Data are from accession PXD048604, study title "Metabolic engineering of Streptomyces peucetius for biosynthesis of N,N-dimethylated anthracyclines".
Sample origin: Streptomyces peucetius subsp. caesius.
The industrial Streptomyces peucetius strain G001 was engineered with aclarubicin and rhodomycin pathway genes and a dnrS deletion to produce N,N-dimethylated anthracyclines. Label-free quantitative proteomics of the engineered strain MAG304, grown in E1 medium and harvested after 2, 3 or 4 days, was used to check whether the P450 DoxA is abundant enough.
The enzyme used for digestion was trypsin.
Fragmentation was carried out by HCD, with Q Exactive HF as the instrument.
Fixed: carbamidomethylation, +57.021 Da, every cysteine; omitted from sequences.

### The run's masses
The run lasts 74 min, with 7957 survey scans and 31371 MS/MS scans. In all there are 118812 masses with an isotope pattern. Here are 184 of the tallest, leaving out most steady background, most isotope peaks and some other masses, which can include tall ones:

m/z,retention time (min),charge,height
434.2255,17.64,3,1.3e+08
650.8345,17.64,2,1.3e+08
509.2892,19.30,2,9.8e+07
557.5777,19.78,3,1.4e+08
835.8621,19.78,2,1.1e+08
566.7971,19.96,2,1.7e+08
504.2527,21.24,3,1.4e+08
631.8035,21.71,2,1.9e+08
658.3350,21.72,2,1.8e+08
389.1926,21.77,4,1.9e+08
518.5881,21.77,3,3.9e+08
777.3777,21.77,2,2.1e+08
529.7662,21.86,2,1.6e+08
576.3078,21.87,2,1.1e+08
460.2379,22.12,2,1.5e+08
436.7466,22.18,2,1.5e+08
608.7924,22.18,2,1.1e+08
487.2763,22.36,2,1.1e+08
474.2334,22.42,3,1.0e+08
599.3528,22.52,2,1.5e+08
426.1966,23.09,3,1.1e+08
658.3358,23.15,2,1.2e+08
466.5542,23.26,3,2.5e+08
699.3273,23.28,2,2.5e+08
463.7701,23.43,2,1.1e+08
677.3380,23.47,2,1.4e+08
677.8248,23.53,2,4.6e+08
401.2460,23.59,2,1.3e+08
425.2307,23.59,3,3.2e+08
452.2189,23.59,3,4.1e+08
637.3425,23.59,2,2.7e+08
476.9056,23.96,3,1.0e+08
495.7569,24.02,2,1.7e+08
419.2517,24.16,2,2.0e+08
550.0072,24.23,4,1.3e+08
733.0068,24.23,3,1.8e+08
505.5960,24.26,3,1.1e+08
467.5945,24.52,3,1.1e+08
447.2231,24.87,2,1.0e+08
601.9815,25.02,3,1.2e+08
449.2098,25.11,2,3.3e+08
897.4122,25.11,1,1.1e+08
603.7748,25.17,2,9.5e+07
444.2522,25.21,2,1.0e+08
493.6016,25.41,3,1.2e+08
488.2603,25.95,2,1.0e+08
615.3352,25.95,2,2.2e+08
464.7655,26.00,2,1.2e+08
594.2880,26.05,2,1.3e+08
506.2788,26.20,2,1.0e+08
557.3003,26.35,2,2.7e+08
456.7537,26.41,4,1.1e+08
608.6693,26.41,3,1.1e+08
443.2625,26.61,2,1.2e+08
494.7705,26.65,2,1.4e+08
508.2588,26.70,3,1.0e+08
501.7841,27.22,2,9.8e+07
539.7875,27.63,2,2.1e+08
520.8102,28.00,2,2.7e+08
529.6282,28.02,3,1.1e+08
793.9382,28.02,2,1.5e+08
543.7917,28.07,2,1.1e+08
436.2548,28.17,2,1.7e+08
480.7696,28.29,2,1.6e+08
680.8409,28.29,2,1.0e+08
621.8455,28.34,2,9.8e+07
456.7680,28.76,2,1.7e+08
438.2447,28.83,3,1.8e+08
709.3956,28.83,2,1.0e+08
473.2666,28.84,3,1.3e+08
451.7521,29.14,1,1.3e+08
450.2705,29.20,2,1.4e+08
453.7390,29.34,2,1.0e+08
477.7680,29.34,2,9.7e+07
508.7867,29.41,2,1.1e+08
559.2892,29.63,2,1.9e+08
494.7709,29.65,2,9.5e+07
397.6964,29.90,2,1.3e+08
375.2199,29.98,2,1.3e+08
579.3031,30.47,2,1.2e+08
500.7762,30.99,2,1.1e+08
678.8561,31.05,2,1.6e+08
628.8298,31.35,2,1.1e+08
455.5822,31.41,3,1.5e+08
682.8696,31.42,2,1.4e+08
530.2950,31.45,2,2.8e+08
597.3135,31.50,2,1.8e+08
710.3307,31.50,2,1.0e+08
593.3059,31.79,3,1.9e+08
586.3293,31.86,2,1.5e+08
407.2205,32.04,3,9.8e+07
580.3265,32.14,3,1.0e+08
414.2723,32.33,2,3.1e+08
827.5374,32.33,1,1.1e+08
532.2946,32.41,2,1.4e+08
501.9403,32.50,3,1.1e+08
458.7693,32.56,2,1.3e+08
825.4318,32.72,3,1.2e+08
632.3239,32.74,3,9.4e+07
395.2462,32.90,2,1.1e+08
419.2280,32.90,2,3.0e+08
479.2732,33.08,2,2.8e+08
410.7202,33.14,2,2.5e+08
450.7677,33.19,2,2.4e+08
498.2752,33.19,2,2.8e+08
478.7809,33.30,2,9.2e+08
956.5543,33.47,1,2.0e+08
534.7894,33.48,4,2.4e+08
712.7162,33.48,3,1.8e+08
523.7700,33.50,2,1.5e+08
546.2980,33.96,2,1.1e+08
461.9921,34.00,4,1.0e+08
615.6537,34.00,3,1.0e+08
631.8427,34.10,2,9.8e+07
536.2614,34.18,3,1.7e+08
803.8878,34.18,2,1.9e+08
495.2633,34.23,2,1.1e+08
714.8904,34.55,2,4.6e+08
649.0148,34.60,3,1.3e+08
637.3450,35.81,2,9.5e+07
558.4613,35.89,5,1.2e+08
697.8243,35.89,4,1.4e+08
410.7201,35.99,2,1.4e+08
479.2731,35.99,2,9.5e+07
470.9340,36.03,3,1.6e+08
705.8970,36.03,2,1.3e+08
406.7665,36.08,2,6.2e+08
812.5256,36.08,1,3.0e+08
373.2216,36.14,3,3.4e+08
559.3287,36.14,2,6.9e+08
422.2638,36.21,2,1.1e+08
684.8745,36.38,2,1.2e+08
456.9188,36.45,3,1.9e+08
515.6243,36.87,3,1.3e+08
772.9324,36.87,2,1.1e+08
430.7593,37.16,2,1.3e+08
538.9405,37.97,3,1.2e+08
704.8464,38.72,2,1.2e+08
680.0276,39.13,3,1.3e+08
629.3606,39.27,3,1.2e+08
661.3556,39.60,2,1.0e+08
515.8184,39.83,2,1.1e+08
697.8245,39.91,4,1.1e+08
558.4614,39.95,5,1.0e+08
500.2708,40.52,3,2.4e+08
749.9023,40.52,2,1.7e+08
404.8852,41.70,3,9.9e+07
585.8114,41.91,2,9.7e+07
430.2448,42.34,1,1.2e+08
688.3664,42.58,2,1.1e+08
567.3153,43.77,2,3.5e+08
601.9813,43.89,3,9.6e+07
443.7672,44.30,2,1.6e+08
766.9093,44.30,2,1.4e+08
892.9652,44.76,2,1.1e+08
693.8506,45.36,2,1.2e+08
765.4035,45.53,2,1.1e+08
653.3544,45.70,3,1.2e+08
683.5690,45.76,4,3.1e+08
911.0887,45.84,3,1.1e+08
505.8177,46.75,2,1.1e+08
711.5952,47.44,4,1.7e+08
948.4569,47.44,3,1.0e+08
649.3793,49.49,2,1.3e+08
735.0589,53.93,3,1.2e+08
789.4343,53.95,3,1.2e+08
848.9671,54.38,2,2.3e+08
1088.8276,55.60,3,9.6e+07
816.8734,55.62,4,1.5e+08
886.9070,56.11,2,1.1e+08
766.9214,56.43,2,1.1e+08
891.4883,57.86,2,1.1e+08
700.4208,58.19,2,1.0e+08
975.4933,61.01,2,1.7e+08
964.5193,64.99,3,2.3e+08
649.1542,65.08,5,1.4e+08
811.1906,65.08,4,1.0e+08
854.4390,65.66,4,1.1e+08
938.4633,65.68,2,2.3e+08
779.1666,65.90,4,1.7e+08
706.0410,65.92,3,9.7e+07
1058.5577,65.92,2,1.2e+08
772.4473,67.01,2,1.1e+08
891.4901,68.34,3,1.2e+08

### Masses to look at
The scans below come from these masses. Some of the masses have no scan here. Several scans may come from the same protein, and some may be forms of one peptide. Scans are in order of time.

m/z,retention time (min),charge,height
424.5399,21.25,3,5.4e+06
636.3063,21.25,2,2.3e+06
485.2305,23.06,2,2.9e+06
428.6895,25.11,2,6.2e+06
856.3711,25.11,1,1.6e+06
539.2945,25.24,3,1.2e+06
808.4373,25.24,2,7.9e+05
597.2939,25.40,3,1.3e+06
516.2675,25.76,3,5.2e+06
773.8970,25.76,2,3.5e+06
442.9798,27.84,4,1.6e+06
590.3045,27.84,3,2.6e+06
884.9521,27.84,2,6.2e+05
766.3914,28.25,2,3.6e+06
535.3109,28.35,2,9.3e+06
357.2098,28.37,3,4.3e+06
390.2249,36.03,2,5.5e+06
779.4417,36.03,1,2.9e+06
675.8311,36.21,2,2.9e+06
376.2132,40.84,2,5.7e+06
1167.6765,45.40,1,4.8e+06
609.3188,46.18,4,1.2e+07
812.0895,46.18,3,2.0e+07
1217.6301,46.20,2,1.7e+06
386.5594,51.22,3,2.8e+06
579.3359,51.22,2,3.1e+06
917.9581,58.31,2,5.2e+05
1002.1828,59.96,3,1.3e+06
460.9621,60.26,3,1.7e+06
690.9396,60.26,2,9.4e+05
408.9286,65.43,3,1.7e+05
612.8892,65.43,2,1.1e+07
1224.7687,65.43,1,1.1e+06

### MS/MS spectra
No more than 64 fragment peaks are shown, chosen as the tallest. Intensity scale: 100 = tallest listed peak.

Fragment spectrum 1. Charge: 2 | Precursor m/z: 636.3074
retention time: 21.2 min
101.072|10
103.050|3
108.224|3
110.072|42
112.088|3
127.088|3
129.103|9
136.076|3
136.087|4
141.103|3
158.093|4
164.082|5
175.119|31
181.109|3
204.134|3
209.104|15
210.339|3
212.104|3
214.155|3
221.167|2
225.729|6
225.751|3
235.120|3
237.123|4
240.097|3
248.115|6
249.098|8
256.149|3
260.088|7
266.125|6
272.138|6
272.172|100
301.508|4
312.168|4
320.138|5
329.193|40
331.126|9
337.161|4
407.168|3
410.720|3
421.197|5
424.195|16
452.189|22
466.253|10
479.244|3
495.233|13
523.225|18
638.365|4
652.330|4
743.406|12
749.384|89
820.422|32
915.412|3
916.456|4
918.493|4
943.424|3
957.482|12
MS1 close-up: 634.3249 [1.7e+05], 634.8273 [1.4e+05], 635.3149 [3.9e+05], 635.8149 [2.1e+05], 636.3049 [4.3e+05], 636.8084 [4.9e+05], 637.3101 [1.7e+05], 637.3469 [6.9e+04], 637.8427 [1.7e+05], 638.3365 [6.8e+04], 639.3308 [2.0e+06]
Fragment ions: {"y(1) +R": 175.119, "y(3) +PG": 329.193, "y(4) +H": 466.253, "y(5) +W": 652.330, "y(6) +P": 749.384, "y(7) +A": 820.422, "y(8) +H": 957.482, "y(8) 2+": 479.244, "b(4)": 452.189, "b(5) +A": 523.225, "b(8) +PWH": 943.424, "y(1)-NH3": 158.093, "y(3)-NH3": 312.168, "a(4)": 424.195, "a(5)": 495.233, "int. HA-CO": 181.109, "int. HA": 209.104, "int. HP": 235.120, "int. QH": 266.125, "int. QHA": 337.161, "int. PWH": 421.197, "Imm-Q": 101.072, "Imm-H": 110.072, "Imm-R-NH3": 112.088}
Peptide: ADQHAPWHPGR
Certainty: high, 99%
Protein: Phenylalanine--tRNA ligase beta subunit (pheT, A0ABY6I5A8)

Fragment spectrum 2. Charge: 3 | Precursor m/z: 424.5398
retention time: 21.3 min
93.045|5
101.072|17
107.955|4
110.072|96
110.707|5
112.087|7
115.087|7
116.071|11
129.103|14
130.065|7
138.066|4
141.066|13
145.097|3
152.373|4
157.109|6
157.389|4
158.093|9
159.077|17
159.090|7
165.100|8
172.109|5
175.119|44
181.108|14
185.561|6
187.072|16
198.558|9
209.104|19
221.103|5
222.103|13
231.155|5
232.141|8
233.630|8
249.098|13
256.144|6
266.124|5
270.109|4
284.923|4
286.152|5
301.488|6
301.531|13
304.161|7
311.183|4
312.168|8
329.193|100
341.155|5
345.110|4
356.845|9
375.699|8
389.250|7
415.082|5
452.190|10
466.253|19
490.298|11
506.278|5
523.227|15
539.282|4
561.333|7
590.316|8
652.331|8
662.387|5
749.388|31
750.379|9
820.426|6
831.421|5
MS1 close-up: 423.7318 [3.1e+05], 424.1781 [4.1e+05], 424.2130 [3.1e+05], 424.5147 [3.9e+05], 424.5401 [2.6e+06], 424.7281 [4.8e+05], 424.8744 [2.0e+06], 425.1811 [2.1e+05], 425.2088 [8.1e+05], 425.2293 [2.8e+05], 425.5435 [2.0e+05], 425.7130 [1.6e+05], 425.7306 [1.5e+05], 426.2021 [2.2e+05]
Same neutral mass as scan 1, in a different charge state and at about the same time. The peaks in common include that scan's b(4), b(5), y(1), y(3), y(4), y(5), y(6) and y(7).
Fragment ions: {"y(1) +R": 175.119, "y(2) +G": 232.141, "y(3) +P": 329.193, "y(3) 2+": 165.100, "y(4) +H": 466.253, "y(4) 2+": 233.630, "y(5) +W": 652.331, "y(6) +P": 749.388, "y(7) +A": 820.426, "b(2) +AD": 187.072, "b(4) +QH": 452.190, "b(5) +A": 523.227, "y(1)-H2O": 157.109, "y(1)-NH3": 158.093, "y(3)-H2O": 311.183, "y(3)-NH3": 312.168, "a(2)": 159.077, "int. HA-CO": 181.108, "int. HA": 209.104, "int. QH": 266.124, "Imm-Q": 101.072, "Imm-H": 110.072, "Imm-R-NH3": 112.087, "Imm-W": 159.090}
Peptide: ADQHAPWHPGR
Certainty: high, 99%
Protein: Phenylalanine--tRNA ligase beta subunit (pheT, A0ABY6I5A8)

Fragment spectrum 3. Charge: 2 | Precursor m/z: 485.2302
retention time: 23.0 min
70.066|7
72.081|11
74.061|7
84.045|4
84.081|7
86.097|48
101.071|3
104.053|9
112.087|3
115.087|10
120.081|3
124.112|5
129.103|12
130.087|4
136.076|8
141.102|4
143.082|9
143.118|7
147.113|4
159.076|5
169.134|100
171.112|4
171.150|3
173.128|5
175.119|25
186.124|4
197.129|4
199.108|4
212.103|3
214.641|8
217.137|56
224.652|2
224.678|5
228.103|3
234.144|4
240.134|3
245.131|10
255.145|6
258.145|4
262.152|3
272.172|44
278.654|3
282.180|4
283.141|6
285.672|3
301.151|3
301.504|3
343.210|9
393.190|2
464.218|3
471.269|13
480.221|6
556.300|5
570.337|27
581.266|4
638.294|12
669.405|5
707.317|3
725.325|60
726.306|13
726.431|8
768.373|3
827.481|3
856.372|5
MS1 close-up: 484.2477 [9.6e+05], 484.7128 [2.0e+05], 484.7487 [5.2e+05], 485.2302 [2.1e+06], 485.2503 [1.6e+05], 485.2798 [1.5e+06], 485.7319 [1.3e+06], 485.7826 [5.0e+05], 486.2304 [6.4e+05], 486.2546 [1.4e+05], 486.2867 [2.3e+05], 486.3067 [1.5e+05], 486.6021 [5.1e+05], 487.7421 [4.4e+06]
Fragment ions: {"y(1) +R": 175.119, "y(2) +S": 262.152, "y(3) +M": 393.190, "y(4) +S": 480.221, "y(5) +T": 581.266, "y(6) +G": 638.294, "y(7) +S": 725.325, "y(8) +M": 856.372, "b(2) +LM": 245.131, "y(7)-H2O": 707.317, "a(2)": 217.137, "Imm-T": 74.061, "Imm-L/I": 86.097, "Imm-M": 104.053, "Imm-R-NH3": 112.087}
Peptide: LMSGTSMSR
Certainty: high, 99%
Protein: Adenosine deaminase (add, A0ABY6IAL5)
Apparently also in the isolation window: AATGVVQAPR (2+), giving b(2) 143.082, y(2) 272.172, b(4) 301.151, y(3) 343.210, y(4) 471.269, y(5) 570.337, y(6) 669.405, y(7) 726.431

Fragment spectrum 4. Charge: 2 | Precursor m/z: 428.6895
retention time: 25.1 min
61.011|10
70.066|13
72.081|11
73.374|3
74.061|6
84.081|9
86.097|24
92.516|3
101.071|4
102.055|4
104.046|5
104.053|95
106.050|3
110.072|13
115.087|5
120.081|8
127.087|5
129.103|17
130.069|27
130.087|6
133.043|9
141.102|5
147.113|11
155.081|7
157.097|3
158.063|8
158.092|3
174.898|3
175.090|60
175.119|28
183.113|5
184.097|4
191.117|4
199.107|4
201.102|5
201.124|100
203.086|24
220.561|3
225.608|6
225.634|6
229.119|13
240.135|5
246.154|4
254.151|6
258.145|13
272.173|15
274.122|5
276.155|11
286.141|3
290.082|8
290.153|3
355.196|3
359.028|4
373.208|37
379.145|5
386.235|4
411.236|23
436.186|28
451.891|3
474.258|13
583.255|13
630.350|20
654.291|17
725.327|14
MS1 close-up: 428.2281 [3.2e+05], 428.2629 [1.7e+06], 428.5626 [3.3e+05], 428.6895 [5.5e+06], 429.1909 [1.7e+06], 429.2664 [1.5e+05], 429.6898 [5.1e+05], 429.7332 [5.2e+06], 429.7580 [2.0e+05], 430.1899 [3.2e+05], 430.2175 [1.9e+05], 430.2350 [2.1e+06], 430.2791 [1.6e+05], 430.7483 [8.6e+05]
Fragment ions: {"y(1) +K": 147.113, "y(2) +E": 276.155, "y(3) +C": 436.186, "y(4) +F": 583.255, "y(5) +A": 654.291, "y(6) +A": 725.327, "b(2) +MA": 203.086, "b(3) +A": 274.122, "y(1)-H2O": 129.103, "y(1)-NH3": 130.087, "y(2)-H2O": 258.145, "a(2)": 175.090, "int. AAF": 290.153, "int. AFC": 379.145, "Imm-K-NH3": 84.081, "Imm-E": 102.055, "Imm-M": 104.053, "Imm-F": 120.081, "Imm-C(cam)": 133.043}
Peptide: MAAFCEK
Certainty: high, 99%

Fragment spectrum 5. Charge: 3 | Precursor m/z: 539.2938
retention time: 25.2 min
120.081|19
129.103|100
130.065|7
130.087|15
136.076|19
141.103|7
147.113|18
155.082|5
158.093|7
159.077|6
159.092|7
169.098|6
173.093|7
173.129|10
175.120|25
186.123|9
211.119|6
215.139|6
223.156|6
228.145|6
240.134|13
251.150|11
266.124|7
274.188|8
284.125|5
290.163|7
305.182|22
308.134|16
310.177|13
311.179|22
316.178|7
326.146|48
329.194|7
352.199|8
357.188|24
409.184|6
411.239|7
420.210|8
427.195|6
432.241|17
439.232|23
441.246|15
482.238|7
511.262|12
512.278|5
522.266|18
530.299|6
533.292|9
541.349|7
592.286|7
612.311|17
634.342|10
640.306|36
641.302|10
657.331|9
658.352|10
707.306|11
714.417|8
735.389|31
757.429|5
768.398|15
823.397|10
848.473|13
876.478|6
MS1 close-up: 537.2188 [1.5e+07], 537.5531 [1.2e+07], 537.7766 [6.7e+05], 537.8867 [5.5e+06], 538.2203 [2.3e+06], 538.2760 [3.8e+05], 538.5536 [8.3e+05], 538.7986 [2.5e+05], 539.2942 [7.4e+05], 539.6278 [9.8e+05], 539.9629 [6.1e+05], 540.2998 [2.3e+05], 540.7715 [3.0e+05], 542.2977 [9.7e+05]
Fragment ions: {"y(1) +K": 147.113, "y(3) +GT": 305.182, "y(4) +D": 420.210, "y(5) +L": 533.292, "y(6) +T": 634.342, "y(7) +T": 735.389, "y(8) +L": 848.473, "b(2) +RA": 228.145, "b(3) +E": 357.188, "b(5) +PG": 511.262, "b(6) +E": 640.306, "b(7) +K": 768.398, "b(8) 2+ +L": 441.246, "y(1)-H2O": 129.103, "y(1)-NH3": 130.087, "b(2)-NH3": 211.119, "b(8)-H2O 2+": 432.241, "a(3)": 329.194, "a(6)": 612.311, "int. EPG": 284.125}
Peptide: RAEPGEKLTTLDGTK
Certainty: high, 99%
Protein: Phenylalanine--tRNA ligase beta subunit (pheT, A0ABY6I5A8)

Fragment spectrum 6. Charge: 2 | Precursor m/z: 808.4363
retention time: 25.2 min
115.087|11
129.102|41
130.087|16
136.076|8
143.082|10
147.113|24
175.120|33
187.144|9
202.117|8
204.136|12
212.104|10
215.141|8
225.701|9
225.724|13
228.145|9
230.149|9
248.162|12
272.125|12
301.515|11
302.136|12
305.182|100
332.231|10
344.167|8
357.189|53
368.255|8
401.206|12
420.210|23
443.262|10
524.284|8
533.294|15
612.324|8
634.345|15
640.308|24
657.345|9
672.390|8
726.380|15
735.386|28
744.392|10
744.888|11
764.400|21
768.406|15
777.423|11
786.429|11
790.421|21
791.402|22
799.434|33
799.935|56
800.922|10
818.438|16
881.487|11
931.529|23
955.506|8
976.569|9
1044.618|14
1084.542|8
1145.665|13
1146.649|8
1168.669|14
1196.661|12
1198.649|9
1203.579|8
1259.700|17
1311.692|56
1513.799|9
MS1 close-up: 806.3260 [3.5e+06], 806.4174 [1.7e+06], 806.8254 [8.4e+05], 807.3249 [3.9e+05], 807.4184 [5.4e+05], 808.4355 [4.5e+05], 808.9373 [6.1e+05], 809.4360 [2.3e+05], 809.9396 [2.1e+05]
Same neutral mass as scan 5, in a different charge state and at about the same time. Shared peaks include scan 5's b(6), b(7), y(1), y(3), y(4), y(5), y(6) and y(7).
Fragment ions: {"y(1) +K": 147.113, "y(2) +T": 248.162, "y(3) +G": 305.182, "y(4) +D": 420.210, "y(5) +L": 533.294, "y(6) +T": 634.345, "y(7) +T": 735.386, "y(9) +KL": 976.569, "y(12) +PGE": 1259.700, "b(2) +RA": 228.145, "b(3) +E": 357.189, "b(6) +PGE": 640.308, "b(7) +K": 768.406, "b(8) +L": 881.487, "b(11) +TTL": 1196.661, "b(12) +D": 1311.692, "y(1)-H2O": 129.102, "y(1)-NH3": 130.087, "y(2)-H2O": 230.149, "b(14)-H2O 2+": 726.380, "a(11)": 1168.669, "precursor-H2O 2+": 799.434, "int. LT-CO": 187.144, "int. LT": 215.141, "precursor-H2O 2+ iso1": 799.935}
Peptide: RAEPGEKLTTLDGTK
Certainty: high, 99%
Protein: Phenylalanine--tRNA ligase beta subunit (pheT, A0ABY6I5A8)

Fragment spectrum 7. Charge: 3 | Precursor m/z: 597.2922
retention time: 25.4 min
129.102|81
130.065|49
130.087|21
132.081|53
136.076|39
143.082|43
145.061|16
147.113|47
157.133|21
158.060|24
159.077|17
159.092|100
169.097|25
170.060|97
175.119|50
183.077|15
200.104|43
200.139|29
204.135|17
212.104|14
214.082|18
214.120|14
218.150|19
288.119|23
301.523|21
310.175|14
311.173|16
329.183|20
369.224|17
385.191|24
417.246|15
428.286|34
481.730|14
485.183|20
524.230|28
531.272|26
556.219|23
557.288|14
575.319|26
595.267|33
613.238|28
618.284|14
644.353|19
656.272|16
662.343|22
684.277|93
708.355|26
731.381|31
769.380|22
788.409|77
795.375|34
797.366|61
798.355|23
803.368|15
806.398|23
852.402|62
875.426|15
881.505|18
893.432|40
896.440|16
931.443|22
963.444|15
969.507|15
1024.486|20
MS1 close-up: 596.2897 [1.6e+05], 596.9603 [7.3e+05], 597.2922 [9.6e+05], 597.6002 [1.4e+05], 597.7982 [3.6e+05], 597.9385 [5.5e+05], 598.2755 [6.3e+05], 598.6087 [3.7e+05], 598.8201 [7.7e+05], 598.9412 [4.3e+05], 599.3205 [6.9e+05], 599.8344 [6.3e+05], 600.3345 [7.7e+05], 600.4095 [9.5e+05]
Fragment ions: -
Peptide: no peptide assigned

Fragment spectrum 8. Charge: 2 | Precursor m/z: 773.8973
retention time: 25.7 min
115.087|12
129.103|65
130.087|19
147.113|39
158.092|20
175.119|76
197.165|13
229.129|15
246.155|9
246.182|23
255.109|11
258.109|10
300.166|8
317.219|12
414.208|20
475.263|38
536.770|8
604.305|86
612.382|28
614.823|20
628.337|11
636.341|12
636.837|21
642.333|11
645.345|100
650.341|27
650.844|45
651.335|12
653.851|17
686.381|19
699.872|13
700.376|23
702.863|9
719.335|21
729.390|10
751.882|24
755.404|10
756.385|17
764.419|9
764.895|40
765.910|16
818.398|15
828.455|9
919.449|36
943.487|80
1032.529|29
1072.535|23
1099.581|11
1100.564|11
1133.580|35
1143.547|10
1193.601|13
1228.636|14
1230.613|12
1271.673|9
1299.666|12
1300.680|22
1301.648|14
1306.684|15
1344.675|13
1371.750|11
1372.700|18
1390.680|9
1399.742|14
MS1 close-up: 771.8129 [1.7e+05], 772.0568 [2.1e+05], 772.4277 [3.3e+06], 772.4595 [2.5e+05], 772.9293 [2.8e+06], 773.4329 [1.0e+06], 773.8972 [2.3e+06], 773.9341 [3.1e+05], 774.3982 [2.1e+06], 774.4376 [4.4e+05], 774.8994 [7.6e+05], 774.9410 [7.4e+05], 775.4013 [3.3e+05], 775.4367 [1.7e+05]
Fragment ions: {"y(1) +R": 175.119, "y(2) +A": 246.155, "y(5) +ASA": 475.263, "y(6) +E": 604.305, "y(7) +D": 719.335, "y(8) +V": 818.398, "y(9) +T": 919.449, "y(10) +L": 1032.529, "y(11) +T": 1133.580, "y(12) 2+ +R": 645.345, "y(13) 2+ +D": 702.863, "b(3) +AAD": 258.109, "b(4) +R": 414.208, "b(6) +TL": 628.337, "b(7) +T": 729.390, "b(8) +V": 828.455, "b(9) +D": 943.487, "b(10) +E": 1072.535, "b(10) 2+": 536.770, "b(11) +A": 1143.547, "b(12) +S": 1230.613, "b(13) +A": 1301.648, "y(1)-NH3": 158.092, "y(2)-NH3": 229.129, "y(3)-NH3": 300.166, "y(12)-H2O": 1271.673, "y(12)-H2O 2+": 636.341, "y(12)-NH3 2+": 636.837, "a(2)": 115.087, "precursor-H2O 2+": 764.895}
Peptide: AADRTLTVDEASAAR
Certainty: high, 99%
Protein: Phenylalanine--tRNA ligase beta subunit (pheT, A0ABY6I5A8)

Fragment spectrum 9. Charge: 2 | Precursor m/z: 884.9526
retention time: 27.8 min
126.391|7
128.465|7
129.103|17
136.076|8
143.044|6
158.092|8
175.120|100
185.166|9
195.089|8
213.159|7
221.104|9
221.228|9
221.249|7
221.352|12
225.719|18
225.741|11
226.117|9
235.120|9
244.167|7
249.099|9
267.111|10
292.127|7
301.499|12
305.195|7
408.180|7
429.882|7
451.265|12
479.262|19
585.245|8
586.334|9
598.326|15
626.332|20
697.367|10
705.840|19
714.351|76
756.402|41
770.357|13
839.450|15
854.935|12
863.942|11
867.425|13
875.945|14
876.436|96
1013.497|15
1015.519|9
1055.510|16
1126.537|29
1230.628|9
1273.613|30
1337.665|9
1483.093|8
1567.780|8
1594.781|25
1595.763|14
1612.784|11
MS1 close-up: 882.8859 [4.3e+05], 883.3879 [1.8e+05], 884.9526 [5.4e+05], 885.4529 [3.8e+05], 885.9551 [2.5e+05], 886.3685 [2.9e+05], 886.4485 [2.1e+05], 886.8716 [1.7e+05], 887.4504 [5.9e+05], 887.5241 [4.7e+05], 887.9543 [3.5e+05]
Fragment ions: {"y(1) +R": 175.120, "y(6)": 756.402, "y(11) 2+": 714.351, "b(2) +VL": 213.159, "b(4) +EH": 479.262, "b(5) +F": 626.332, "b(6) +A": 697.367, "b(8) +CR": 1013.497, "b(11) +PQV": 1337.665, "b(13) +QE": 1594.781, "y(1)-NH3": 158.092, "y(8)-NH3": 1055.510, "y(9)-NH3": 1126.537, "y(10)-NH3": 1273.613, "y(11)-NH3 2+": 705.840, "y(12)-NH3 2+": 770.357, "a(2)": 185.166, "a(4)": 451.265, "precursor-H2O 2+": 875.945, "precursor-NH3 2+": 876.436, "int. PQ": 226.117, "int. EH-H2O": 249.099, "int. EH": 267.111}
Peptide: VLEHFACRPQVQER
Certainty: high, 99%
Protein: GTP cyclohydrolase 1 (folE, A0ABY6II66)

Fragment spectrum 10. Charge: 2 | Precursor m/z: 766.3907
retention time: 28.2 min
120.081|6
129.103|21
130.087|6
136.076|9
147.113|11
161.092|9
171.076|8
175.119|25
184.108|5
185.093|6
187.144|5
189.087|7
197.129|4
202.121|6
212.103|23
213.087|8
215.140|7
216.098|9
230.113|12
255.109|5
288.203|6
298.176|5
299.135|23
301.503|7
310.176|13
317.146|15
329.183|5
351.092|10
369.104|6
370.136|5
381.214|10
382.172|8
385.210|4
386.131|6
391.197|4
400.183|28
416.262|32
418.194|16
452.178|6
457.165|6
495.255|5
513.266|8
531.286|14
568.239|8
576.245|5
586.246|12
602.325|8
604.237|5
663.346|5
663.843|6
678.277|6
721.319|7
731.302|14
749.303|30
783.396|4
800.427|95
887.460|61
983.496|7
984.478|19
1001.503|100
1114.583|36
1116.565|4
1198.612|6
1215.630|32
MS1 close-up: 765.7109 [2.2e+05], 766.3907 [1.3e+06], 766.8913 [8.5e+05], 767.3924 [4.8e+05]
Fragment ions: {"y(1) +R": 175.119, "y(2) +I": 288.203, "y(3) +Q": 416.262, "y(5) +AD": 602.325, "y(7) +PT": 800.427, "y(8) +S": 887.460, "y(10) +LN": 1114.583, "y(11) +T": 1215.630, "b(2) +TS": 189.087, "b(3) +Q": 317.146, "b(4) +T": 418.194, "y(7)-NH3": 783.396, "y(11)-NH3": 1198.612, "y(12)-H2O 2+": 663.346, "y(12)-NH3 2+": 663.843, "b(2)-H2O": 171.076, "b(3)-H2O": 299.135, "b(4)-H2O": 400.183, "b(5)-H2O": 513.266, "a(2)": 161.092, "int. SP": 185.093, "int. TL-CO": 187.144, "int. TL-H2O": 197.129, "int. QT-CO": 202.121, "int. QT-H2O": 212.103, "int. TL": 215.140, "int. SQ": 216.098, "int. QT": 230.113, "int. TLN": 329.183}
Peptide: TSQTLNSPTADQIR
Certainty: high, 99%
Protein: Adenosine deaminase (add, A0ABY6IAL5)

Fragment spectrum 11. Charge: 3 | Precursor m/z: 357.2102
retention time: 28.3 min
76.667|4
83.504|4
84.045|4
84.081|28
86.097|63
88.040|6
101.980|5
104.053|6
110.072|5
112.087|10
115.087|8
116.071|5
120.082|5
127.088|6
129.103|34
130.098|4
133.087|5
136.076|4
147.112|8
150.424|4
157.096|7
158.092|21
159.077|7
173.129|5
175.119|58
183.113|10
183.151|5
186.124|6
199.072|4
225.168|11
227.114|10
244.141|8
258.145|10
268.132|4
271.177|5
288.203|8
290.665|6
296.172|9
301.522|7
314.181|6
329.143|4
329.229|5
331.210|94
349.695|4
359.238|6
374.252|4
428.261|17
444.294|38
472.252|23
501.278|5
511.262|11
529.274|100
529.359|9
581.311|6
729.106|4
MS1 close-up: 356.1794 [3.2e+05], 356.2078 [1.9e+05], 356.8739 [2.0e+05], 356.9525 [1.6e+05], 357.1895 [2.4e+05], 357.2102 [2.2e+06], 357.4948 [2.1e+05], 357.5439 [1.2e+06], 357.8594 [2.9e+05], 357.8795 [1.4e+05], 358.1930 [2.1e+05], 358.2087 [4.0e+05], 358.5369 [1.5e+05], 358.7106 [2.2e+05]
Fragment ions: {"y(1) +R": 175.119, "y(3) +GV": 331.210, "y(4) +I": 444.294, "y(5) 2+ +P": 271.177, "b(2) +SR": 244.141, "b(4) +LD": 472.252, "b(5) +G": 529.274, "y(1)-NH3": 158.092, "y(3)-NH3": 314.181, "b(2)-NH3": 227.114, "b(5)-H2O": 511.262, "a(3)": 329.229, "a(5)": 501.278, "int. GV-CO": 129.103, "int. GV": 157.096, "Imm-L/I": 86.097, "Imm-D": 88.040, "Imm-R-NH3": 112.087}
Peptide: SRLDGPIGVR
Certainty: high, 99%
Protein: Phenylalanine--tRNA ligase beta subunit (pheT, A0ABY6I5A8)

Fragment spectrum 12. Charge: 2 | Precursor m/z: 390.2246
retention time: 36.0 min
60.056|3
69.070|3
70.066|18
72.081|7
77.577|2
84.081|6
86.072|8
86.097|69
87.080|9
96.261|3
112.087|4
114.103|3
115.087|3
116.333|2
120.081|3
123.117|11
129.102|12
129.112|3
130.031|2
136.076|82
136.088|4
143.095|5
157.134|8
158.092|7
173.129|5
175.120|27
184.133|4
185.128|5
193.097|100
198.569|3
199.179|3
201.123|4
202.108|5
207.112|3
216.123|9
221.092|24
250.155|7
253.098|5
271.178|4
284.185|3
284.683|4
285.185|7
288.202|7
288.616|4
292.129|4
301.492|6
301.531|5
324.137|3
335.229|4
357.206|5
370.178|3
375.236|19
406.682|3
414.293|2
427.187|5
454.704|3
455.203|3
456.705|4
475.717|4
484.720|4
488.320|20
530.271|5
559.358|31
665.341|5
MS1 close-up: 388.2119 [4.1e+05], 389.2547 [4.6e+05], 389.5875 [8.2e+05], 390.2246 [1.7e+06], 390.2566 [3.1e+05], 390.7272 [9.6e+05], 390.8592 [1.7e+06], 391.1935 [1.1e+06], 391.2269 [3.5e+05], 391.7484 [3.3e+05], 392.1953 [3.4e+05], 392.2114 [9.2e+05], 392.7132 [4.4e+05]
Fragment ions: {"y(1) +R": 175.120, "y(2) +L": 288.202, "y(3) +S": 375.236, "y(4) +L": 488.320, "y(5) +A": 559.358, "b(2) +GY": 221.092, "b(3) +A": 292.129, "y(1)-NH3": 158.092, "y(2)-NH3": 271.178, "a(2)": 193.097, "int. AL-CO": 157.134, "int. LS-CO": 173.129, "int. AL": 185.128, "int. LS": 201.123, "Imm-L/I": 86.097, "Imm-R-NH3": 112.087, "Imm-Y": 136.076}
Peptide: GYALSLR
Certainty: high, 99%
Protein: Phenylalanine--tRNA ligase beta subunit (pheT, A0ABY6I5A8)

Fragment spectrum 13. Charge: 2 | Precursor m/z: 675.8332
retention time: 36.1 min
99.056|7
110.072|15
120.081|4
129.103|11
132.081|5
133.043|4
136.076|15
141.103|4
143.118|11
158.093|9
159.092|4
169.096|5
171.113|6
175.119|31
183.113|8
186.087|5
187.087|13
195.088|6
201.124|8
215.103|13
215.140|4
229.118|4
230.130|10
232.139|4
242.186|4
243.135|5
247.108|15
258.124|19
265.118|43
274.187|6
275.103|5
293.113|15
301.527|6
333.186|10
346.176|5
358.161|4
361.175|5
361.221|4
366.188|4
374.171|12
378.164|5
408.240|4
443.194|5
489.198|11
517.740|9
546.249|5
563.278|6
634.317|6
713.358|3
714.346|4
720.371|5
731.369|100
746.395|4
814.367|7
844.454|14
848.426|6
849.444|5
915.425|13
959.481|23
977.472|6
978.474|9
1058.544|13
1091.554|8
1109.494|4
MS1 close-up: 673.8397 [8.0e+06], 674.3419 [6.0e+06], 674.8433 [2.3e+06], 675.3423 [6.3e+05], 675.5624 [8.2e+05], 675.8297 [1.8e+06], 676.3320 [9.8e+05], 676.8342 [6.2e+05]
Fragment ions: {"y(1) +R": 175.119, "y(2) +G": 232.139, "y(3) +T": 333.186, "y(5) +TE": 563.278, "y(6) +A": 634.317, "y(7) +P": 731.369, "y(7) 2+": 366.188, "y(8) +L": 844.454, "y(9) +D": 959.481, "y(10) +V": 1058.544, "b(2) +EY": 293.113, "y(1)-NH3": 158.093, "y(5)-NH3": 546.249, "y(7)-H2O": 713.358, "y(7)-NH3": 714.346, "b(2)-H2O": 275.103, "b(3)-H2O": 374.171, "b(4)-H2O": 489.198, "a(2)": 265.118, "int. PA-CO": 141.103, "int. PA": 169.096, "int. DL-CO": 201.124, "int. VD": 215.103, "int. DL": 229.118, "int. YVD": 378.164, "Imm-Y": 136.076}
Peptide: EYVDLPATETGR
Certainty: high, 99%
Protein: Phenylalanine--tRNA ligase beta subunit (pheT, A0ABY6I5A8)

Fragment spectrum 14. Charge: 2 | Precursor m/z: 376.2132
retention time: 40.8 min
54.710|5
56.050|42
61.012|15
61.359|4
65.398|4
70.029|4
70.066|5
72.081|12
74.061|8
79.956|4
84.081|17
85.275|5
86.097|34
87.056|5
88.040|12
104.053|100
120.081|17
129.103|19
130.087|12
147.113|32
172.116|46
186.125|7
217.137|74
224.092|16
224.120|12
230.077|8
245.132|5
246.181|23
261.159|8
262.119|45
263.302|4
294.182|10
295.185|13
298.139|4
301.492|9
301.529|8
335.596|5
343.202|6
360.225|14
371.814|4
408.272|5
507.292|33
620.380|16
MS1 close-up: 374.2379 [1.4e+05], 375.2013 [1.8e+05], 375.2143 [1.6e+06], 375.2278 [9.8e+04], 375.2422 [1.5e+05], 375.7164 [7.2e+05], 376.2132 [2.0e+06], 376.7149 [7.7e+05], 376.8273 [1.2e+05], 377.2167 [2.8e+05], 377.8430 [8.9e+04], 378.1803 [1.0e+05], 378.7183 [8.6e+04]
Fragment ions: -
Peptide: unknown

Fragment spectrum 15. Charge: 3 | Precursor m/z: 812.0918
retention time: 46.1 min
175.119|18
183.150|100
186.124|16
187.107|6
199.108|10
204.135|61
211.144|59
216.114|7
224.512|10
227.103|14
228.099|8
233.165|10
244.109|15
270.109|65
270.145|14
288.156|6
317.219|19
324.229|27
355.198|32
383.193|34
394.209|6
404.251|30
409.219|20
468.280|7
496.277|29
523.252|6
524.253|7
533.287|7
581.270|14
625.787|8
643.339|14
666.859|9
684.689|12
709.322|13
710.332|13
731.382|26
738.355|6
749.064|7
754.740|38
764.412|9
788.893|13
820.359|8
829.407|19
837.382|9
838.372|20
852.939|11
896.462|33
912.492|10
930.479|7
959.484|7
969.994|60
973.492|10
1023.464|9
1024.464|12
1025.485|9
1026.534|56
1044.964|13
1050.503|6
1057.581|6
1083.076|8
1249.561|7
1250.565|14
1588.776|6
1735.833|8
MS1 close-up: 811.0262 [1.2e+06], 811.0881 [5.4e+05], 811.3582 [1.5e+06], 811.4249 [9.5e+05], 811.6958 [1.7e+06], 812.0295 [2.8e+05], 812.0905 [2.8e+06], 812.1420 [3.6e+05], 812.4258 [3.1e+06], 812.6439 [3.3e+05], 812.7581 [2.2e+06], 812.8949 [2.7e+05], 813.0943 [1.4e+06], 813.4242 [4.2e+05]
Fragment ions: {"y(2) +GK": 204.135, "y(3) +L": 317.219, "y(4) +S": 404.251, "y(5) +E": 533.287, "y(13) 2+": 666.859, "y(14) 2+ +E": 731.382, "y(15) 2+ +D": 788.893, "y(16) 2+ +K": 852.939, "y(17) 2+ +S": 896.462, "y(18) 2+ +F": 969.994, "y(19) 2+ +L": 1026.534, "y(20) 2+ +I": 1083.076, "y(21) 3+ +P": 754.740, "b(3) +GDP": 270.109, "b(4) +I": 383.193, "b(5) +L": 496.277, "b(6) +F": 643.339, "b(9) +SKD": 973.492, "y(2)-H2O": 186.124, "y(2)-NH3": 187.107, "a(4)": 355.198, "a(5)": 468.280, "int. PI-CO": 183.150, "int. PI": 211.144, "int. PIL": 324.229}
Peptide: GDPILFSKDEGIRAETTAESLGK
Certainty: high, 99%

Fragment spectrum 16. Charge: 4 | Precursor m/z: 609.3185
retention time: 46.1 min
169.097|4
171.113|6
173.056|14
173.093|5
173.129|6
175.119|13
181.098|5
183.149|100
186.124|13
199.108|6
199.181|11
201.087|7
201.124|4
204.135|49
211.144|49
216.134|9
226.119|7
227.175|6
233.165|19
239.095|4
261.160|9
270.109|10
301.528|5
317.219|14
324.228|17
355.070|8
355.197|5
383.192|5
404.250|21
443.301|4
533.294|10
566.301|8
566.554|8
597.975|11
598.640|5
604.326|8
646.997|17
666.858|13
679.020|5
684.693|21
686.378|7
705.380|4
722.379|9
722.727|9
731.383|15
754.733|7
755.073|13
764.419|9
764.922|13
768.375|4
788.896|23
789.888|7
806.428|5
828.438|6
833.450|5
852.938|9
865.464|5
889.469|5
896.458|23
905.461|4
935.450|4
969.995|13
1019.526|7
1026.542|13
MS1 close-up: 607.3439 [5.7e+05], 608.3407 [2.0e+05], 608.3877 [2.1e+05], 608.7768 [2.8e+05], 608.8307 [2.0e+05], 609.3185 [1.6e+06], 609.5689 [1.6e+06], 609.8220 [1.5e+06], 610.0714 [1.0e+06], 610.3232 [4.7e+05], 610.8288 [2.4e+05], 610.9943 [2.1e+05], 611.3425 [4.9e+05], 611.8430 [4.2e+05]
The same neutral mass as scan 15, in a different charge state and at about the same time. The peaks in common include scan 15's y(13) 2+, y(14) 2+, y(15) 2+, y(16) 2+, y(17) 2+, y(18) 2+, y(19) 2+ and y(21) 3+.
Fragment ions: {"y(2) +GK": 204.135, "y(3) +L": 317.219, "y(4) +S": 404.250, "y(5) +E": 533.294, "y(6) +A": 604.326, "y(7) +T": 705.380, "y(8) +T": 806.428, "y(13) 2+": 666.858, "y(14) 2+ +E": 731.383, "y(15) 2+ +D": 788.896, "y(16) 2+ +K": 852.938, "y(17) 2+ +S": 896.458, "y(17) 3+": 597.975, "y(18) 2+ +F": 969.995, "y(18) 3+": 646.997, "y(19) 2+ +L": 1026.542, "y(19) 3+": 684.693, "y(20) 3+ +I": 722.379, "y(21) 3+ +P": 754.733, "y(21) 4+": 566.301, "b(2) +GD": 173.056, "b(3) +P": 270.109, "b(4) +I": 383.192, "y(2)-H2O": 186.124, "a(4)": 355.197, "int. GI": 171.113, "int. TA": 173.093, "int. SL-CO": 173.129, "int. PI-CO": 183.149, "int. IL-CO": 199.181, "int. AE": 201.087, "int. SL": 201.124, "int. PI": 211.144, "int. SK": 216.134, "int. IL": 227.175, "int. LF-CO": 233.165, "int. LF": 261.160, "int. PIL": 324.228, "y(21) 4+ iso1": 566.554, "y(21) 3+ iso1": 755.073}
Peptide: GDPILFSKDEGIRAETTAESLGK
Certainty: high, 99%

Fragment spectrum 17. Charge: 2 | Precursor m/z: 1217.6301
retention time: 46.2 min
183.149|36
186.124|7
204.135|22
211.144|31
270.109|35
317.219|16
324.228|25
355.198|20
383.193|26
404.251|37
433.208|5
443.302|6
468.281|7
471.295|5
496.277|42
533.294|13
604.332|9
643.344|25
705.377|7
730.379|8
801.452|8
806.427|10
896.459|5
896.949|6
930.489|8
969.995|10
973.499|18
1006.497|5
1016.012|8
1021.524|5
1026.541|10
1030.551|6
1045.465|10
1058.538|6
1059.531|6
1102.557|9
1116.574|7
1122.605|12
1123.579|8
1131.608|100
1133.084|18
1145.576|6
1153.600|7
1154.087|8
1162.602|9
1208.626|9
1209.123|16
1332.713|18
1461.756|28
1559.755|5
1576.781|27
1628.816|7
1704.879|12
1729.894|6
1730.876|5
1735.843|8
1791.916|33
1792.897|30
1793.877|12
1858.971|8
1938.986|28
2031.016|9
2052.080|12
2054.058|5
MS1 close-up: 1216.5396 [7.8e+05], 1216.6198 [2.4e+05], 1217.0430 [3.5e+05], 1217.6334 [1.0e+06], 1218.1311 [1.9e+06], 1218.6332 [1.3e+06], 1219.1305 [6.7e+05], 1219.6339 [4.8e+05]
The same neutral mass as scan 16, in a different charge state and at about the same time. Shared peaks include that scan's y(4), y(5), y(6), y(7), y(8), y(17) 2+, y(18) 2+ and y(19) 2+.
Fragment ions: {"y(2) +GK": 204.135, "y(3) +L": 317.219, "y(4) +S": 404.251, "y(5) +E": 533.294, "y(6) +A": 604.332, "y(7) +T": 705.377, "y(8) +T": 806.427, "y(10) +AE": 1006.497, "y(11) +R": 1162.602, "y(13) +GI": 1332.713, "y(14) +E": 1461.756, "y(15) +D": 1576.781, "y(16) +K": 1704.879, "y(17) +S": 1791.916, "y(17) 2+": 896.459, "y(18) +F": 1938.986, "y(18) 2+": 969.995, "y(19) +L": 2052.080, "y(19) 2+": 1026.541, "y(21) 2+ +PI": 1131.608, "b(3) +GDP": 270.109, "b(4) +I": 383.193, "b(5) +L": 496.277, "b(6) +F": 643.344, "b(7) +S": 730.379, "b(9) +KD": 973.499, "b(10) +E": 1102.557, "b(15)": 1628.816, "b(16) +T": 1729.894, "b(19) +TAE": 2031.016, "b(19) 2+": 1016.012, "b(20) 2+ +S": 1059.531, "y(2)-H2O": 186.124, "y(11)-NH3": 1145.576, "y(15)-NH3": 1559.755, "y(21)-H2O 2+": 1122.605, "a(4)": 355.198, "a(5)": 468.281, "precursor-H2O 2+": 1208.626, "precursor-NH3 2+": 1209.123, "int. PI-CO": 183.149, "int. PI": 211.144, "int. PIL": 324.228, "int. PILF": 471.295}
Peptide: GDPILFSKDEGIRAETTAESLGK
Certainty: high, 99%

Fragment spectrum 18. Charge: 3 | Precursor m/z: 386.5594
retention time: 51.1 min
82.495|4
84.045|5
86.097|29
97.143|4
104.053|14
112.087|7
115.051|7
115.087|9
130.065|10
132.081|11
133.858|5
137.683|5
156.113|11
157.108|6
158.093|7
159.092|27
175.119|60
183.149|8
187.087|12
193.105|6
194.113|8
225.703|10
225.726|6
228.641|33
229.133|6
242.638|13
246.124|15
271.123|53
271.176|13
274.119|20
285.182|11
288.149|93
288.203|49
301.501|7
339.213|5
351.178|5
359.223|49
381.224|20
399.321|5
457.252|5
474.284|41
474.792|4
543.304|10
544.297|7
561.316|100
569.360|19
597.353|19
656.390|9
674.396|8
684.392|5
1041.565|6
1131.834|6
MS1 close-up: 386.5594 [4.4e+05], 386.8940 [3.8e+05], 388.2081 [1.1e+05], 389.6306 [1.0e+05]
Fragment ions: {"y(1) +R": 175.119, "y(2) +L": 288.203, "y(3) +W": 474.284, "y(4) +S": 561.316, "y(5) +L": 674.396, "b(2) +MR": 288.149, "b(3) 2+ +V": 194.113, "b(4) 2+ +P": 242.638, "b(5) +L": 597.353, "b(6) +S": 684.392, "y(1)-H2O": 157.108, "y(1)-NH3": 158.093, "y(2)-NH3": 271.176, "y(3)-NH3": 457.252, "y(3)-NH3 2+": 229.133, "y(4)-H2O": 543.304, "y(4)-NH3": 544.297, "y(5)-H2O": 656.390, "b(2)-NH3": 271.123, "a(3)": 359.223, "a(5)": 569.360, "int. SW-CO": 246.124, "int. SW": 274.119, "Imm-L/I": 86.097, "Imm-M": 104.053, "Imm-R-NH3": 112.087, "Imm-W": 159.092}
Peptide: MRVPLSWLR
Certainty: high, 99%
Protein: Phenylalanine--tRNA ligase beta subunit (pheT, A0ABY6I5A8)

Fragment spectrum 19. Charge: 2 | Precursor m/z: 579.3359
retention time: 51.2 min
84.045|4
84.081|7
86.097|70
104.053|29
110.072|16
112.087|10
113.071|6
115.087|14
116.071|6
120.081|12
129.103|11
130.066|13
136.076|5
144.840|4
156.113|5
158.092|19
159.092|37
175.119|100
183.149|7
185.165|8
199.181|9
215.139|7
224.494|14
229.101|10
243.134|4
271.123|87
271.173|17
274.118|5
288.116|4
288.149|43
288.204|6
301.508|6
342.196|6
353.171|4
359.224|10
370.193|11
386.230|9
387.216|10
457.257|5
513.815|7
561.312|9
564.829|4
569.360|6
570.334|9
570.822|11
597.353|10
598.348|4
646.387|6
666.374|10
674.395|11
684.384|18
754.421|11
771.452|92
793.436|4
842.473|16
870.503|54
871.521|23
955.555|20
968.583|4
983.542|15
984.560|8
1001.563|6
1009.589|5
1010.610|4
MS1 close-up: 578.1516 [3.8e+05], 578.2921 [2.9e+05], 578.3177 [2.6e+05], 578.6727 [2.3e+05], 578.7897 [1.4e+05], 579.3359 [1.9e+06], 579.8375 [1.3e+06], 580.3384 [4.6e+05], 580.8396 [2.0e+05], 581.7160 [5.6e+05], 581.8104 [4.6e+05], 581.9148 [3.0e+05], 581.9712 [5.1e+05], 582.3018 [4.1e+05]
The same neutral mass as scan 18, at another charge and at about the same time. Recurring here: that scan's b(2), b(5), b(6), y(1), y(2), y(4) and y(5).
Fragment ions: {"y(1) +R": 175.119, "y(2) +L": 288.204, "y(4) +SW": 561.312, "y(5) +L": 674.395, "y(6) +P": 771.452, "y(6) 2+": 386.230, "y(7) +V": 870.503, "y(8) 2+ +R": 513.815, "b(2) +MR": 288.149, "b(3) +V": 387.216, "b(5) +PL": 597.353, "b(6) +S": 684.384, "b(8) +WL": 983.542, "y(1)-NH3": 158.092, "y(2)-NH3": 271.173, "y(3)-NH3": 457.257, "y(6)-NH3": 754.421, "y(8)-NH3": 1009.589, "b(2)-NH3": 271.123, "b(3)-NH3": 370.193, "b(6)-H2O": 666.374, "a(3)": 359.224, "a(5)": 569.360, "a(8)": 955.555, "precursor-H2O 2+": 570.334, "precursor-NH3 2+": 570.822, "int. SW": 274.118, "Imm-L/I": 86.097, "Imm-M": 104.053, "Imm-R-NH3": 112.087, "Imm-W": 159.092}
Peptide: MRVPLSWLR
Certainty: high, 99%
Protein: Phenylalanine--tRNA ligase beta subunit (pheT, A0ABY6I5A8)

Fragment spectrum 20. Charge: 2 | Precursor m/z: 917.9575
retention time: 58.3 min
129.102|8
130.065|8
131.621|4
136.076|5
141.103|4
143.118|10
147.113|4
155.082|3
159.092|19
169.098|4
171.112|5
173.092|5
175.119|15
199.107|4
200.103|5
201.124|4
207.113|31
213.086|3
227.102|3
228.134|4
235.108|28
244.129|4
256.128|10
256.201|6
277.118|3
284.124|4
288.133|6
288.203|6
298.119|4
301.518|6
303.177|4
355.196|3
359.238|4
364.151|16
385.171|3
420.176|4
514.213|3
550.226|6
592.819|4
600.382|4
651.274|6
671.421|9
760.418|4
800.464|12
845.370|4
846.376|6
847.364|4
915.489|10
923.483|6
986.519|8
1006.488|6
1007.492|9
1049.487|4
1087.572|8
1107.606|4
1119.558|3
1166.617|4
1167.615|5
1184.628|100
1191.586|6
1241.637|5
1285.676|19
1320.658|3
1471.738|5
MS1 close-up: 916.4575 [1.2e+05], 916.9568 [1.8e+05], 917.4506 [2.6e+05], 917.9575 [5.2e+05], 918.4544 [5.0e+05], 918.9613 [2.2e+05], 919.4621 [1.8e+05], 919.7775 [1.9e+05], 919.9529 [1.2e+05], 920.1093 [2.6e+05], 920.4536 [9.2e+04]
Fragment ions: {"y(1) +R": 175.119, "y(2) +L": 288.203, "y(3) +A": 359.238, "y(6) +GLA": 600.382, "y(7) +A": 671.421, "y(8) +E": 800.464, "y(9) +D": 915.489, "y(10) +A": 986.519, "y(11) +T": 1087.572, "y(12) +P": 1184.628, "y(12) 2+": 592.819, "y(13) +T": 1285.676, "y(14) +W": 1471.738, "b(2) +SF": 235.108, "b(3) +E": 364.151, "b(4) +W": 550.226, "b(5) +T": 651.274, "y(12)-H2O": 1166.617, "y(12)-NH3": 1167.615, "a(2)": 207.113, "int. GL-CO": 143.118, "int. TA-H2O": 155.082, "int. GL": 171.112, "int. TA": 173.092, "int. TP": 199.107, "int. FE": 277.118, "int. WT": 288.133, "int. PTAD": 385.171, "int. PTADE": 514.213, "Imm-W": 159.092}
Peptide: SFEWTPTADEAGLAALR
Certainty: high, 99%
Protein: BlaI/MecI/CopY family transcriptional regulator (OGH68_17935, A0ABY6I838)

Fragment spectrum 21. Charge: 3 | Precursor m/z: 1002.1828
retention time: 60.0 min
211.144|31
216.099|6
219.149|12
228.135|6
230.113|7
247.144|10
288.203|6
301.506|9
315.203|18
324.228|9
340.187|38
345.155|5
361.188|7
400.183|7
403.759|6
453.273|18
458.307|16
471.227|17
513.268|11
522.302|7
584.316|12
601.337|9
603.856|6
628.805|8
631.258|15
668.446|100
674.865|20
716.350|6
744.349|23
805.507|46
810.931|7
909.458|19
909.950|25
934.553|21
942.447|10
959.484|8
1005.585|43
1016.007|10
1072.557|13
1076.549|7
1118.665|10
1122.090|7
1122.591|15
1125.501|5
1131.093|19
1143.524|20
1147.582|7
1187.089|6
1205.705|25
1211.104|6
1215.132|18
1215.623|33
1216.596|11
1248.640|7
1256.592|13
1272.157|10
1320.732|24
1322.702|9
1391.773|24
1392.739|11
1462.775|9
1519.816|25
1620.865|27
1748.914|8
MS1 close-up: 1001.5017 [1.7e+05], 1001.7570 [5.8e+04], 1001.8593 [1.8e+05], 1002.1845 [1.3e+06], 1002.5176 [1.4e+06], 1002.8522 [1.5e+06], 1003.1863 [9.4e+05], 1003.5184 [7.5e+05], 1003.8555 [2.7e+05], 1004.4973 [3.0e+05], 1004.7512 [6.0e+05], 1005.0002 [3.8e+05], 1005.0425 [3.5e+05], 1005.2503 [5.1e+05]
Fragment ions: {"y(2) +LR": 288.203, "y(4) +GL": 458.307, "y(6) +PI": 668.446, "y(7) +H": 805.507, "y(8) +E": 934.553, "y(9) +A": 1005.585, "y(10) +I": 1118.665, "y(11) +S": 1205.705, "y(12) +D": 1320.732, "y(13) +A": 1391.773, "y(14) +A": 1462.775, "y(15) +G": 1519.816, "y(16) +T": 1620.865, "y(16) 2+": 810.931, "y(17) +Q": 1748.914, "y(22) 2+": 1131.093, "y(23) 2+ +C": 1211.104, "b(2) +IP": 211.144, "b(3) +L": 324.228, "b(4) +E": 453.273, "b(5) +M": 584.316, "b(6) +C": 744.349, "b(8) +PT": 942.447, "b(10) +SN": 1143.524, "b(11) +L": 1256.592, "y(22)-H2O 2+": 1122.090, "y(22)-NH3 2+": 1122.591, "b(10)-H2O": 1125.501, "a(6)": 716.350, "int. NL": 228.135, "int. QT": 230.113, "int. PLE": 340.187, "int. PTSN": 400.183, "int. PLEM": 471.227, "int. PTSNL": 513.268, "int. PLEMC": 631.258}
Peptide: IPLEMCPTSNLQTGAADSIAEHPIGLLR
Certainty: high, 99%
Protein: Adenosine deaminase (add, A0ABY6IAL5)

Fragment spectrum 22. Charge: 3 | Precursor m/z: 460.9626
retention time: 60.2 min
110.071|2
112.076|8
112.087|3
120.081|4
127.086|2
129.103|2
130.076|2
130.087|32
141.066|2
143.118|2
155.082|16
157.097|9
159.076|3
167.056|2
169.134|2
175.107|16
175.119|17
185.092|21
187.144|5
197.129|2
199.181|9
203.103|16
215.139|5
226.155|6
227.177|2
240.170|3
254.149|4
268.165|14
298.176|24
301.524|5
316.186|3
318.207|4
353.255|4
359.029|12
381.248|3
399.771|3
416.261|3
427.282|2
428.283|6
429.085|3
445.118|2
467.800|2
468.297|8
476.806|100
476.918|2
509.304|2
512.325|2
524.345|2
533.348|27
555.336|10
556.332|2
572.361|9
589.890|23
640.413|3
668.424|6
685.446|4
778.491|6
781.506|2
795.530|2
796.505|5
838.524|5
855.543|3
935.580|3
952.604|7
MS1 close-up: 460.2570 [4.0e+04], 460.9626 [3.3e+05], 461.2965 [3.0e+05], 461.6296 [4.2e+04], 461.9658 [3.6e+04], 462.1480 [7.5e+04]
Fragment ions: {"y(1) +R": 175.119, "y(5)": 572.361, "y(6) +L": 685.446, "y(7) 2+ +L": 399.771, "y(8) 2+ +G": 428.283, "y(9) +P": 952.604, "y(9) 2+": 476.806, "y(10) 2+ +L": 533.348, "y(11) 2+ +L": 589.890, "y(12) 2+ +T": 640.413, "b(2) +TT": 203.103, "b(3) +L": 316.186, "y(3)-NH3": 427.282, "y(5)-NH3": 555.336, "y(6)-NH3": 668.424, "y(7)-NH3": 781.506, "y(8)-NH3": 838.524, "y(9)-NH3": 935.580, "y(9)-NH3 2+": 468.297, "b(2)-H2O": 185.092, "b(3)-H2O": 298.176, "a(2)": 175.107, "int. PG-CO": 127.086, "int. PG": 155.082, "int. TL-CO": 187.144, "int. TL-H2O": 197.129, "int. LL-CO": 199.181, "int. TL": 215.139, "int. LL": 227.177, "int. LPG": 268.165, "int. LLPG": 381.248, "int. PGLLGA": 509.304, "Imm-R-NH3": 112.087}
Peptide: TTLLPGLLGALRR
Certainty: high, 99%
Protein: Phenylalanine--tRNA ligase beta subunit (pheT, A0ABY6I5A8)

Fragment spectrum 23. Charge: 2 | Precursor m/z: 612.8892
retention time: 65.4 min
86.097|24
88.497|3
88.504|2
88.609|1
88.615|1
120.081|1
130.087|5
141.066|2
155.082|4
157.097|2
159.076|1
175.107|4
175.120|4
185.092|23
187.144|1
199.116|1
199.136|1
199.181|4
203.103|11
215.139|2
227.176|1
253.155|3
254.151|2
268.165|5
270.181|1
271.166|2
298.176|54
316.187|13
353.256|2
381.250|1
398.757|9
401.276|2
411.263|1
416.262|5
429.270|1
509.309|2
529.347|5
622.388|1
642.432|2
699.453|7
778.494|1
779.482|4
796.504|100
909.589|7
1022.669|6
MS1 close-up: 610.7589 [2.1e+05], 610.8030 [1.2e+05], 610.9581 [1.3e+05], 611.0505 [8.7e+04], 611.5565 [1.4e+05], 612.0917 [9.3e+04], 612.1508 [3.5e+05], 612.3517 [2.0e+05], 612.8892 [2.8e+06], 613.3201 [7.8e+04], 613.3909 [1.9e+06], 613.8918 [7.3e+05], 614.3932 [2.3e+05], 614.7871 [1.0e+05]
Compared with scan 22, this peptide measures about 156.10 Da lighter. Shared peaks include that scan's b(2), b(3) and y(1). Shifted by that mass, divided by the ion's charge: scan 22's y(5) to 416.262 (y(4) here), y(6) to 529.347 (y(5) here), y(9) to 796.504 (y(8) here), y(9) 2+ to 398.757 (y(8) 2+ here).
Fragment ions: {"y(1) +R": 175.120, "y(4) +GAL": 416.262, "y(5) +L": 529.347, "y(6) +L": 642.432, "y(7) +G": 699.453, "y(8) +P": 796.504, "y(8) 2+": 398.757, "y(9) +L": 909.589, "y(10) +L": 1022.669, "b(2) +TT": 203.103, "b(3) +L": 316.187, "b(4) +L": 429.270, "y(8)-NH3": 779.482, "b(2)-H2O": 185.092, "b(3)-H2O": 298.176, "b(4)-H2O": 411.263, "a(2)": 175.107, "a(4)": 401.276, "int. PG": 155.082, "int. TL-CO": 187.144, "int. LL-CO": 199.181, "int. TL": 215.139, "int. LL": 227.176, "int. LPG": 268.165, "int. LLPG": 381.250, "int. PGLLGA": 509.309, "Imm-L/I": 86.097}
Peptide: TTLLPGLLGALR
Certainty: high, 99%
Protein: Phenylalanine--tRNA ligase beta subunit (pheT, A0ABY6I5A8)

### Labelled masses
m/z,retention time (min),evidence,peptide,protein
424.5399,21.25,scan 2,ADQHAPWHPGR,pheT
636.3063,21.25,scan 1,ADQHAPWHPGR,pheT
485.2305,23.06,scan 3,LMSGTSMSR,add
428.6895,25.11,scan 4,MAAFCEK,-
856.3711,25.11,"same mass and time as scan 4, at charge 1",MAAFCEK,-
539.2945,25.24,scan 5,RAEPGEKLTTLDGTK,pheT
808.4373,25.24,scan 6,RAEPGEKLTTLDGTK,pheT
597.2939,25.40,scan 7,unassigned,-
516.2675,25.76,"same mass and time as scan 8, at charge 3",AADRTLTVDEASAAR,pheT
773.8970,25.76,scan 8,AADRTLTVDEASAAR,pheT
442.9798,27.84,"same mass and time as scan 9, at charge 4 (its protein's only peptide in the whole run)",VLEHFACRPQVQER,folE (rests on one peptide)
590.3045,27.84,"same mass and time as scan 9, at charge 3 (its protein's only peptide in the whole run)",VLEHFACRPQVQER,folE (rests on one peptide)
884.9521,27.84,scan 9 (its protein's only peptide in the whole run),VLEHFACRPQVQER,folE (rests on one peptide)
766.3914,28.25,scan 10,TSQTLNSPTADQIR,add
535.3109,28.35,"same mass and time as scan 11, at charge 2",SRLDGPIGVR,pheT
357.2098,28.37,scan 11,SRLDGPIGVR,pheT
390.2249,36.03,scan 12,GYALSLR,pheT
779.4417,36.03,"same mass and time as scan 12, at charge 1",GYALSLR,pheT
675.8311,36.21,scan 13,EYVDLPATETGR,pheT
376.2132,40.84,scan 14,unassigned,-
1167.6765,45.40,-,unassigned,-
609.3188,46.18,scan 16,GDPILFSKDEGIRAETTAESLGK,-
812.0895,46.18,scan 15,GDPILFSKDEGIRAETTAESLGK,-
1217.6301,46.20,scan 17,GDPILFSKDEGIRAETTAESLGK,-
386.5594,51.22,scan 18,MRVPLSWLR,pheT
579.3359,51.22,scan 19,MRVPLSWLR,pheT
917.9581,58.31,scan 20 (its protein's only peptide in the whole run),SFEWTPTADEAGLAALR,BlaI/MecI/CopY family transcriptional regulator (A0ABY6I838) (rests on one peptide)
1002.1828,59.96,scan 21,IPLEMCPTSNLQTGAADSIAEHPIGLLR,add
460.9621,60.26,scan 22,TTLLPGLLGALRR,pheT
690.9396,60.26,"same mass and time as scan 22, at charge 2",TTLLPGLLGALRR,pheT
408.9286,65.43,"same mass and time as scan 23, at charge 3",TTLLPGLLGALR,pheT
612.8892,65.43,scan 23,TTLLPGLLGALR,pheT
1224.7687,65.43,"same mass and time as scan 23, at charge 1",TTLLPGLLGALR,pheT

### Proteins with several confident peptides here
- Scans 1, 2, 5, 6, 8, 11, 12, 13, 18, 19, 22 and 23: 9 peptides of Phenylalanine--tRNA ligase beta subunit (pheT, A0ABY6I5A8). These scans cover residues 1-21, 176-182, 279-303, 562-574, 673-683 and 805-819 of its 837 residues.
- Scans 3, 10 and 21: 3 peptides of Adenosine deaminase (add, A0ABY6IAL5). These scans cover residues 2-15, 266-293 and 307-315 of its 378 residues.